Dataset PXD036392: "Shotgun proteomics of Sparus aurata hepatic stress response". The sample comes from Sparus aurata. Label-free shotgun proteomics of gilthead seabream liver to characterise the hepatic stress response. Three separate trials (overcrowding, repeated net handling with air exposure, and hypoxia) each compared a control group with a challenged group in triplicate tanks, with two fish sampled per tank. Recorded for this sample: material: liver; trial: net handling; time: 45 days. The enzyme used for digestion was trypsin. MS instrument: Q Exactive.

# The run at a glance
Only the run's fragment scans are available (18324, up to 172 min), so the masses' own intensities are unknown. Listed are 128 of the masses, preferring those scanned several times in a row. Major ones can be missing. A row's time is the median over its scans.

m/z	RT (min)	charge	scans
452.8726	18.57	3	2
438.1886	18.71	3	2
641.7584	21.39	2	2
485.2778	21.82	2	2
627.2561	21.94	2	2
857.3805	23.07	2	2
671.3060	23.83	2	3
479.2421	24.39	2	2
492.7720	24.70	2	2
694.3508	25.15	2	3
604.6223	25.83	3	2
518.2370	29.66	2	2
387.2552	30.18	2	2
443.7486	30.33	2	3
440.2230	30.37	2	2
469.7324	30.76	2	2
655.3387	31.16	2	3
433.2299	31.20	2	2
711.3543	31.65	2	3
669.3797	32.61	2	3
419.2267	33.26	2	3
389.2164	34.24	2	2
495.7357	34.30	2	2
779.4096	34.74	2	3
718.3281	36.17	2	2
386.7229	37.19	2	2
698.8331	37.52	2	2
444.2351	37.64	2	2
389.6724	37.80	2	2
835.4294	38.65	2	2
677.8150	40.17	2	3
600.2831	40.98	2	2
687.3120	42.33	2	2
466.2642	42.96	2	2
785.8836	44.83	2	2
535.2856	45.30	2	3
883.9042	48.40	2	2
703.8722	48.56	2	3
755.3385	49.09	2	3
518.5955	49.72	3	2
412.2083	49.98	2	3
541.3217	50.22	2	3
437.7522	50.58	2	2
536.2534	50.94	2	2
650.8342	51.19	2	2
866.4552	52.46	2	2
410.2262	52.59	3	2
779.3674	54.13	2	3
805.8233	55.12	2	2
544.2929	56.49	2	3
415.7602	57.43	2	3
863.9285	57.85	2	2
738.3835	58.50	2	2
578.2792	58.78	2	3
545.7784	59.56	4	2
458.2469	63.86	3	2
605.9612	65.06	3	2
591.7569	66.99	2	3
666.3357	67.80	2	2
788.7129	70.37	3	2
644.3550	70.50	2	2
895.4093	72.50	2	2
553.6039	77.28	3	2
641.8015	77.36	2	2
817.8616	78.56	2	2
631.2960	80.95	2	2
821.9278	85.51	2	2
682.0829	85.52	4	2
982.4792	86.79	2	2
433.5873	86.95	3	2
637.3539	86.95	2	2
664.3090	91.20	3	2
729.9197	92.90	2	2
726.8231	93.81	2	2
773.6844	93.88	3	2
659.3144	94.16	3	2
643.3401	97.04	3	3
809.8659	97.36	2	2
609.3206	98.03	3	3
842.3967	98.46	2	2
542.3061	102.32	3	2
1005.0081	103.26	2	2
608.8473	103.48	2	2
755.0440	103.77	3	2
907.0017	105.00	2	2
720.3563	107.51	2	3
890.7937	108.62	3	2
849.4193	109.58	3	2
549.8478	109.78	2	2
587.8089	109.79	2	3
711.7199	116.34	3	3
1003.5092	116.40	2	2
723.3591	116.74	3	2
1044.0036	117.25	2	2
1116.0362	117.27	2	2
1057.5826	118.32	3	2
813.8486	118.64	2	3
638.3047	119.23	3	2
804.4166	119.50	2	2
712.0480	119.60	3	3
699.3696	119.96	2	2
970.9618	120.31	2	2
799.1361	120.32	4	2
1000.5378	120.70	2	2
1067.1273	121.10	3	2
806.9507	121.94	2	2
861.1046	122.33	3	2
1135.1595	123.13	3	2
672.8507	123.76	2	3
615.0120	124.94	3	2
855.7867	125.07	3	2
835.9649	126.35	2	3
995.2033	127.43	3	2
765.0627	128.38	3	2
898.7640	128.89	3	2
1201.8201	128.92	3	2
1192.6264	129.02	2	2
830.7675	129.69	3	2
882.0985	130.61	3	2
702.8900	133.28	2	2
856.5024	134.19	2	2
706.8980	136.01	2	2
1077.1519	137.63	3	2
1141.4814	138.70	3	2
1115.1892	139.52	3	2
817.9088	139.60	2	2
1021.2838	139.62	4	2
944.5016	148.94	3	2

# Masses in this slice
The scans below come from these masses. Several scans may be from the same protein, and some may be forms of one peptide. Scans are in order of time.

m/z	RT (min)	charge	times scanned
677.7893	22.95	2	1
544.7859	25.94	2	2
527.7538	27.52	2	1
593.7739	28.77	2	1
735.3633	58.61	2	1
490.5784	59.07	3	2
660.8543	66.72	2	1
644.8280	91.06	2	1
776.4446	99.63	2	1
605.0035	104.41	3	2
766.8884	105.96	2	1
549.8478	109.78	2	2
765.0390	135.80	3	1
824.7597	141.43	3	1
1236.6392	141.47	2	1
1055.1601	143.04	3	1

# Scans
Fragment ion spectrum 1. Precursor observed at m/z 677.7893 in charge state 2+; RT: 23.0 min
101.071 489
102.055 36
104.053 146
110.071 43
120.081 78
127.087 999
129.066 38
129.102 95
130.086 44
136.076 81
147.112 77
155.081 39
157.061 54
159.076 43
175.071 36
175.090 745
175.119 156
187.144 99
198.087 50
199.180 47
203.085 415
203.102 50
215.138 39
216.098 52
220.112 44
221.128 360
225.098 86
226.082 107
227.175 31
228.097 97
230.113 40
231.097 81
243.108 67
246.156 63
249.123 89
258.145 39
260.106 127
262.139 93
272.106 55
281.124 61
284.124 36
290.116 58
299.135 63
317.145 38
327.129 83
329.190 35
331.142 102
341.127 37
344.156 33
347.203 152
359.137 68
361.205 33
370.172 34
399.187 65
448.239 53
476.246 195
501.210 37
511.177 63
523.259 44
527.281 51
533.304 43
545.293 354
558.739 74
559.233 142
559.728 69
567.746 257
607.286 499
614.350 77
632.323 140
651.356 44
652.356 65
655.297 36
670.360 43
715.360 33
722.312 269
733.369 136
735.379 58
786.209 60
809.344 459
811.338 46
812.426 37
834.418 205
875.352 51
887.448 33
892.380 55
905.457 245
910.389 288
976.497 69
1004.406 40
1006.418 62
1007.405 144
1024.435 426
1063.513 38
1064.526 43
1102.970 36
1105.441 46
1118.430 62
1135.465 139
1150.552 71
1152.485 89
Fragment assignments:
175.12 → y1 +R
246.16 → y2 +A
347.20 → y3 +T
476.25 → y4 +E
607.29 → y5 +M
722.31 → y6 +D
809.34 → y7 +S
910.39 → y8 +T
1024.44 → y9 +N
1152.49 → y10 +Q
203.09 → b2 +AM
331.14 → b3 +Q
329.19 → y3-H2O
892.38 → y8-H2O
1006.42 → y9-H2O
1007.41 → y9-NH3
1135.47 → y10-NH3
567.75 → y10-H2O 2+
175.09 → a2
344.16 → int(QNT)
101.07 → imm(Q)
102.06 → imm(E)
104.05 → imm(M)
Hits:
* AMQNTSDMETAR (0.99)
Protein: Junction plakoglobin a (JUP, A0A671TTF4)
Probably co-isolated: AMSSAATTSPSVDK, 2+, precursor 676.82. Ions: y1 147.11, y2 262.14, b3 290.12, y3 361.21, y4 448.24, y5 545.29, y6 632.32, y7 733.37, y8 834.42, y9 905.46, y10 976.50, y12 1150.55

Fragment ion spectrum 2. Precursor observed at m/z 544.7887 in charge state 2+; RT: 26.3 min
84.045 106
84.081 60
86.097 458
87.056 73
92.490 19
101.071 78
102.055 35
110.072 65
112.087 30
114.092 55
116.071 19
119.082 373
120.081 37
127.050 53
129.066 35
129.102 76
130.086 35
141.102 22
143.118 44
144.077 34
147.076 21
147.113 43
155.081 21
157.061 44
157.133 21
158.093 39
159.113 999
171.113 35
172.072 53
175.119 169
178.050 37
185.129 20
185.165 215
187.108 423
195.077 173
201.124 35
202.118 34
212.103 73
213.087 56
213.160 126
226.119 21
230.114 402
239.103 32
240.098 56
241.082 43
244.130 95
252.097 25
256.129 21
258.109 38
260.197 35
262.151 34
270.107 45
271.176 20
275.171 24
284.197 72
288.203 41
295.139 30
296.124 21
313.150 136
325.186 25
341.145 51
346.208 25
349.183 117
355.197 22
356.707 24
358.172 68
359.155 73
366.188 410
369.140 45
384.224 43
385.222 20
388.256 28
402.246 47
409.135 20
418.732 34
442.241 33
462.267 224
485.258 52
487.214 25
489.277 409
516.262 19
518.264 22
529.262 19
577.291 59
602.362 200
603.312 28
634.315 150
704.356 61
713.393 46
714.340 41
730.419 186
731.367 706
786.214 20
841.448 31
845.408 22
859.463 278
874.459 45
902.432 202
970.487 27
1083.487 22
Fragment assignments:
175.12 → y1 +R
288.20 → y2 +I
402.25 → y3 +N
489.28 → y4 +S
602.36 → y5 +I
730.42 → y6 +Q
859.46 → y7 +E
230.11 → b2 +TQ
359.16 → b3 +E
487.21 → b4 +Q
158.09 → y1-NH3
271.18 → y2-NH3
385.22 → y3-NH3
713.39 → y6-NH3
356.71 → y6-H2O 2+
841.45 → y7-H2O
970.49 → y8-NH3
485.26 → y8-H2O 2+
212.10 → b2-H2O
213.09 → b2-NH3
341.15 → b3-H2O
202.12 → a2
84.05 → imm(E-H2O)
86.10 → imm(L/I)
87.06 → imm(N)
101.07 → imm(Q)
102.06 → imm(E)
112.09 → imm(R-NH3)
Hits:
* TQEQISNIR (0.99)
Protein: LIM and SH3 domain protein 1 (LASP1, A0A671W8L0)
Probably co-isolated: SVGNPGDLSSR, 2+, precursor 544.77. Ions: b2 187.11, b3 244.13, y2 262.15, y3 349.18, b4 358.17, y4 462.27, y5 577.29, y6 634.32, y7 731.37, y8 845.41, y9 902.43

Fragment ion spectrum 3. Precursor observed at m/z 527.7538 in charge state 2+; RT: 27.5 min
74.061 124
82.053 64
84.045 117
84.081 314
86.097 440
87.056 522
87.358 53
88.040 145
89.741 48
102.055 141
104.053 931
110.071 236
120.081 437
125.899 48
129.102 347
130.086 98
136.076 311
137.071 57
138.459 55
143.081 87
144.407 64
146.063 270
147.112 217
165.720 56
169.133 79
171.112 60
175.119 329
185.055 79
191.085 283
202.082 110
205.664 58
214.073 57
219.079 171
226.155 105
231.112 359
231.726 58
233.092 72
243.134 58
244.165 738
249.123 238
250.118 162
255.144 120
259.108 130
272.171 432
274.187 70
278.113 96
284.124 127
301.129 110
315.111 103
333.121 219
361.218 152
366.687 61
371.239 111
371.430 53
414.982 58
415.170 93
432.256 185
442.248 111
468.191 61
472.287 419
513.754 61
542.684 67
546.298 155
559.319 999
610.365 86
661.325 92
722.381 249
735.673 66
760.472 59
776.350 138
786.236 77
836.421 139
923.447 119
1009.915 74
Fragment assignments:
175.12 → y1 +R
272.17 → y2 +P
371.24 → y3 +V
472.29 → y4 +T
559.32 → y5 +S
722.38 → y6 +Y
836.42 → y7 +N
923.45 → y8 +S
219.08 → b2 +MS
333.12 → b3 +N
255.14 → y2-NH3
315.11 → b3-H2O
191.09 → a2
74.06 → imm(T)
87.06 → imm(N)
104.05 → imm(M)
136.08 → imm(Y)
Hits:
* MSNYSTVPR (0.99)
Protein: Sulfotransferase (LOC115570925, A0A671VI54)

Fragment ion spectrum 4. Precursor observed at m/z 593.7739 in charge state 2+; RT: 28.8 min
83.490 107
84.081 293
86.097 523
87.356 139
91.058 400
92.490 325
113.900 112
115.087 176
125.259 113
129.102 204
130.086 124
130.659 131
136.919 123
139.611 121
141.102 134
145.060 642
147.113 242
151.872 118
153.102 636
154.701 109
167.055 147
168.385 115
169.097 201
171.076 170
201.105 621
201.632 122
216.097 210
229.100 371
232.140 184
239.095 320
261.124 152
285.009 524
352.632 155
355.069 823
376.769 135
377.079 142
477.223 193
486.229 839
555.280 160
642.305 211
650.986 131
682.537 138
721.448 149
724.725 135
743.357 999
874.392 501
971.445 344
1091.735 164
Fragment assignments:
147.11 → y1 +K
555.28 → y5
642.31 → y6 +S
743.36 → y7 +T
874.39 → y8 +M
971.45 → y9 +P
486.23 → y9 2+
145.06 → b2 +SG
216.10 → b3 +A
129.10 → y1-H2O
130.09 → y1-NH3
477.22 → y9-H2O 2+
84.08 → imm(K-NH3)
Hits:
* SGAPMTSSSSFK (0.99)
Protein: Keratin 18b (LOC115584132, A0A671XAV3) (or a close relative)

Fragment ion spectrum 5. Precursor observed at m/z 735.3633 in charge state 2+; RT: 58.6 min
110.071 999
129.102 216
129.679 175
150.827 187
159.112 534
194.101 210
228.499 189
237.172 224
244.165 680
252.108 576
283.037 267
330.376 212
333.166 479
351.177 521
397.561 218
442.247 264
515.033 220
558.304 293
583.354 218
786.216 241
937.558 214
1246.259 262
Fragment assignments:
244.17 → y2 +PK
558.30 → y5 +WGA
252.11 → b2 +HN
351.18 → b3 +V
129.10 → y1-H2O
333.17 → b3-H2O
110.07 → imm(H)
Hits:
* HNVMISTEWGAPK (0.90)
Protein: Methanethiol oxidase (SELENBP1, A0A671U4Y0)

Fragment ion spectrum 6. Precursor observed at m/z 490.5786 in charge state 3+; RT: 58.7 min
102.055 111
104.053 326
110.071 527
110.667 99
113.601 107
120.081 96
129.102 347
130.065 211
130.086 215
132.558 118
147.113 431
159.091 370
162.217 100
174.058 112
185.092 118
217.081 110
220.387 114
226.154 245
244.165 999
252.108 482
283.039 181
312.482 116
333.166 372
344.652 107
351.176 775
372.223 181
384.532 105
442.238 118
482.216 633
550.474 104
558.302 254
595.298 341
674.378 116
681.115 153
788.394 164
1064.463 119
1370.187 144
The same neutral mass as scan 5, in a different charge state and at about the same time. The peaks in common include scan 5's b2, b3, y2 and y5.
Fragment assignments:
147.11 → y1 +K
244.17 → y2 +P
372.22 → y4 +GA
558.30 → y5 +W
788.39 → y7 +TE
252.11 → b2 +HN
351.18 → b3 +V
482.22 → b4 +M
595.30 → b5 +I
129.10 → y1-H2O
130.09 → y1-NH3
226.15 → y2-H2O
333.17 → b3-H2O
102.06 → imm(E)
104.05 → imm(M)
110.07 → imm(H)
159.09 → imm(W)
Hits:
* HNVMISTEWGAPK (0.99)
Protein: Methanethiol oxidase (SELENBP1, A0A671U4Y0)

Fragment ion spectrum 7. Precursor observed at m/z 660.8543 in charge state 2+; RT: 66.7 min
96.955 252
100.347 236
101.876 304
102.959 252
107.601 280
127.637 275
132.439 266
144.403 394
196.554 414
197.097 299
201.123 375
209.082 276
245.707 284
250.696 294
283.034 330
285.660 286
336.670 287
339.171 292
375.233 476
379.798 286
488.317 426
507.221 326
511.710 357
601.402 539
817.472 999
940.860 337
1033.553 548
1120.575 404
Fragment assignments:
375.23 → y3 +ISR
488.32 → y4 +L
601.40 → y5 +L
817.47 → y7 +SE
1033.55 → y9 +SE
1120.58 → y10 +S
201.12 → b2 +LS
Hits:
* LSSSESELLISR (0.99)
Protein: a variant or close relative of C1q domain-containing protein (A0A671X089)

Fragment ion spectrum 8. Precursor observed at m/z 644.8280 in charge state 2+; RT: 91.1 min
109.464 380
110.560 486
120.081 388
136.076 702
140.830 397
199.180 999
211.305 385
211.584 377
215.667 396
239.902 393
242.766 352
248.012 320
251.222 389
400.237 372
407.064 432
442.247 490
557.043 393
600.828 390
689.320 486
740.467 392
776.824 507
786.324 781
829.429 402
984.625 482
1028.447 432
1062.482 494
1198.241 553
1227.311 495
Fragment assignments:
786.32 → y6
1062.48 → y8 +YI
199.18 → a2
136.08 → imm(Y)
Hits:
* ILYISYEEMK (0.60)
Protein: Sulfotransferase (LOC115570925, A0A671VI54), if the peptide is right

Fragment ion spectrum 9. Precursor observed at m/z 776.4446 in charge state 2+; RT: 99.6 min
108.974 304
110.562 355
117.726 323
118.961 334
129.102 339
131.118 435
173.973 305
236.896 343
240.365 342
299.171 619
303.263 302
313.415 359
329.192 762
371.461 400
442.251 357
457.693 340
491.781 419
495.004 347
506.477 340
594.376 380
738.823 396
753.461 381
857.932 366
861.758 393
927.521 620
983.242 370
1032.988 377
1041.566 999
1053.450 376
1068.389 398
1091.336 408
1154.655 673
Fragment assignments:
329.19 → y3 +PGR
753.46 → y7
927.52 → y9 +SS
1041.57 → y10 +N
1154.66 → y11 +L
299.17 → b3 +LQG
Hits:
* LQGVLNSSPLTLPGR (0.90)
Protein: NAD(P) transhydrogenase, mitochondrial (NNT, A0A671Y162)

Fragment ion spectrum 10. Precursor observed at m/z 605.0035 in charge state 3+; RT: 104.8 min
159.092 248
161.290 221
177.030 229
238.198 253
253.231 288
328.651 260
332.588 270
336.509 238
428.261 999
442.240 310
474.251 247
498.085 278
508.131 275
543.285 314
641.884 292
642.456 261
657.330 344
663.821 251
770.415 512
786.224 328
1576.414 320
Fragment assignments:
428.26 → y4
543.29 → y5 +D
657.33 → y6 +N
770.42 → y7 +I
Hits:
* LVGQVFVGGSVINDGPVR (0.60)
Protein: Methanethiol oxidase (SELENBP1, A0A671U4Y0), if the peptide is right

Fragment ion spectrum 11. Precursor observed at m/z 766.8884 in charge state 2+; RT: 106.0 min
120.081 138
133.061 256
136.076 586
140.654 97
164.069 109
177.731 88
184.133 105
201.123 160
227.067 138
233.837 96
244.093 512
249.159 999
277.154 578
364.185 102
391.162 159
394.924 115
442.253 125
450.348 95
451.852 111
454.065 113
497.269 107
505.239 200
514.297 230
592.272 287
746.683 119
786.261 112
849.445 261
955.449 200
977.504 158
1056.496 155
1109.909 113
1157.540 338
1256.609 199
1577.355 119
Fragment assignments:
505.24 → y4
592.27 → y5 +S
955.45 → y8 +SLY
1056.50 → y9 +T
1157.54 → y10 +T
1256.61 → y11 +V
277.15 → b2 +LY
249.16 → a2
201.12 → int(VT)
364.19 → int(YVT)
136.08 → imm(Y)
Hits:
* LYVTTSLYSGWDK (0.99)
Protein: Methanethiol oxidase (SELENBP1, A0A671U4Y0)
Probably co-isolated: DQFYQSFTPEIR, 2+, precursor 765.87. Ions: b2 244.09, b3 391.16, y4 514.30, y7 849.45, y8 977.50

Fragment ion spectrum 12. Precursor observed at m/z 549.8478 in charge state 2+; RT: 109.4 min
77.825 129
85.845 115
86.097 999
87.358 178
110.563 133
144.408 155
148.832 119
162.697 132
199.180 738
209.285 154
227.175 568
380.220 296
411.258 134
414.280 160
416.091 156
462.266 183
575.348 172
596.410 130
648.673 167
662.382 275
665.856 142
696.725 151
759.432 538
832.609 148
Fragment assignments:
462.27 → y4
575.35 → y5 +L
662.38 → y6 +S
759.43 → y7 +P
380.22 → y7 2+
227.18 → b2 +LI
199.18 → a2
411.26 → int(ILPS)
86.10 → imm(L/I)
Hits:
* LILPSLISSR (0.99)
Protein: Methanethiol oxidase (SELENBP1, A0A671U4Y0)

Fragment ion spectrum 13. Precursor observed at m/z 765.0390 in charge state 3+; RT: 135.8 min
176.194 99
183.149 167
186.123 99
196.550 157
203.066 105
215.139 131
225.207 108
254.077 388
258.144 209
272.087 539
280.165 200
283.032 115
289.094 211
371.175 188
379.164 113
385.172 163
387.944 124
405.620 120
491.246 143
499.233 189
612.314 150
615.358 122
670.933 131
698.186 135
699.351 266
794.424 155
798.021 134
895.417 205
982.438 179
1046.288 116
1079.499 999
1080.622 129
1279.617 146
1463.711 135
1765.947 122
Fragment assignments:
491.25 → y4
895.42 → y7 +FEQ
982.44 → y8 +S
1079.50 → y9 +P
1279.62 → y11 +SL
203.07 → b2 +DS
258.14 → y2-NH3
272.09 → b3-H2O
385.17 → b4-H2O
289.09 → int(C(cam)Q)
371.18 → int(PLC(cam))
499.23 → int(PLC(cam)Q)
612.31 → int(PLC(cam)QI)
699.35 → int(PLC(cam)QIS)
Hits:
* DSSLPLC(cam)QISLPSFEQSEQK (0.90)
Protein: Starch-binding domain-containing protein 1 (stbd1, A0A671W389)

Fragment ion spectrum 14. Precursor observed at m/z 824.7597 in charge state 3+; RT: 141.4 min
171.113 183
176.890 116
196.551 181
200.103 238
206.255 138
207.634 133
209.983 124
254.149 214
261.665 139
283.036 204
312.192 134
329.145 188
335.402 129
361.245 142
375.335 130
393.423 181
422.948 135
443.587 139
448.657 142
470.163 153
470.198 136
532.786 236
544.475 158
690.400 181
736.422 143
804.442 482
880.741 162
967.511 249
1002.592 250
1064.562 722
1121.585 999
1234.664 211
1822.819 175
Fragment assignments:
361.25 → y3 +TLK
690.40 → y6 +TDI
804.44 → y7 +N
967.51 → y8 +Y
1064.56 → y9 +P
532.79 → y9 2+
1121.59 → y10 +G
1234.66 → y11 +L
171.11 → b2 +VA
Hits:
* VAFYTALTDAGQLGPYNTDITLK (0.90)
Protein: C1q domain-containing protein (A0A671X089)

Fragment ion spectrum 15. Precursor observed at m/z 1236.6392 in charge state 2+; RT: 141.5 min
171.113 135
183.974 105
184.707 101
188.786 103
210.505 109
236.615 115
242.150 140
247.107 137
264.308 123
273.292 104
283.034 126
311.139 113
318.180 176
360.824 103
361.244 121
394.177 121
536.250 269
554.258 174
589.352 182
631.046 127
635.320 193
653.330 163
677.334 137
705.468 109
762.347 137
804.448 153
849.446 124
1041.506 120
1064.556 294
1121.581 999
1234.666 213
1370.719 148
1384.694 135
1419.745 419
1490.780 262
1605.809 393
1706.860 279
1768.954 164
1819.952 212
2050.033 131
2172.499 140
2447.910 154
Same neutral mass as scan 14, in a different charge state and at about the same time. Recurring here: that scan's b2, y3, y7, y9, y10 and y11.
Fragment assignments:
361.24 → y3 +TLK
589.35 → y5 +DI
804.45 → y7 +NT
1064.56 → y9 +PY
1121.58 → y10 +G
1234.67 → y11 +L
1419.75 → y13 +GQ
1490.78 → y14 +A
1605.81 → y15 +D
1706.86 → y16 +T
1819.95 → y17 +L
171.11 → b2 +VA
318.18 → b3 +F
653.33 → b6 +YTA
635.32 → b6-H2O
849.45 → b8-H2O
242.15 → int(QL)
311.14 → int(FY)
Hits:
* VAFYTALTDAGQLGPYNTDITLK (0.99)
Protein: C1q domain-containing protein (A0A671X089)

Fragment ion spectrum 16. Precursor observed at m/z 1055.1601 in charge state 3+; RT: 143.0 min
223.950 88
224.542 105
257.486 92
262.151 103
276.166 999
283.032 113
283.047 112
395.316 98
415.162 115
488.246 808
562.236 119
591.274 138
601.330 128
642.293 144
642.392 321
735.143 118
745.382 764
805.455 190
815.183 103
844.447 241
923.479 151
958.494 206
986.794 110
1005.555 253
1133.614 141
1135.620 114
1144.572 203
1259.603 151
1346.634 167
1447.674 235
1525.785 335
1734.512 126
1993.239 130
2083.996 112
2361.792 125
Fragment assignments:
276.17 → y2 +TR
488.25 → y4 +PD
601.33 → y5 +L
745.38 → y7 +GS
844.45 → y8 +V
958.49 → y9 +N
1144.57 → y10 +W
1259.60 → y11 +D
1346.63 → y12 +S
1447.67 → y13 +T
415.16 → b4-H2O
642.29 → b7-H2O
Hits:
* MATEAGVVDNWVIDSGATSDWNVGSLPDTR (0.90)
Protein: a variant or close relative of Low molecular weight phosphotyrosine protein phosphatase (ACP1, A0A671XJT3)

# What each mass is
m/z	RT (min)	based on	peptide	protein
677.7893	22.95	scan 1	AMQNTSDMETAR	JUP
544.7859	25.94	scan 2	TQEQISNIR	LASP1
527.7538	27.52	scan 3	MSNYSTVPR	Sulfotransferase (A0A671VI54)
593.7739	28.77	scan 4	SGAPMTSSSSFK	Keratin 18b (A0A671XAV3) (or a close relative)
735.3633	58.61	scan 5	HNVMISTEWGAPK	SELENBP1
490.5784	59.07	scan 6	HNVMISTEWGAPK	SELENBP1
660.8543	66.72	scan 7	LSSSESELLISR	a variant or close relative of C1q domain-containing protein (A0A671X089)
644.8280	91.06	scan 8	ILYISYEEMK (uncertain)	Sulfotransferase (A0A671VI54), if the peptide is right
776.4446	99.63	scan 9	LQGVLNSSPLTLPGR	NNT
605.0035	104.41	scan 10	LVGQVFVGGSVINDGPVR (uncertain)	SELENBP1, if the peptide is right
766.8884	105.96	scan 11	LYVTTSLYSGWDK	SELENBP1
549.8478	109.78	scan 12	LILPSLISSR	SELENBP1
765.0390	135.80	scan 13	DSSLPLC(cam)QISLPSFEQSEQK	stbd1
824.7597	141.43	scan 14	VAFYTALTDAGQLGPYNTDITLK	C1q domain-containing protein (A0A671X089)
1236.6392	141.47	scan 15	VAFYTALTDAGQLGPYNTDITLK	C1q domain-containing protein (A0A671X089)
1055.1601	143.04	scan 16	MATEAGVVDNWVIDSGATSDWNVGSLPDTR	a variant or close relative of ACP1

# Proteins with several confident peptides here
- Scans 5, 6, 11 and 12: 3 peptides of Methanethiol oxidase (SELENBP1, A0A671U4Y0). These scans cover residues 94-103, 196-208 and 387-399 of its 460 residues. Scan 10 may belong here too.
- Scans 7, 14 and 15: 2 peptides of C1q domain-containing protein (A0A671X089) or of its close relatives.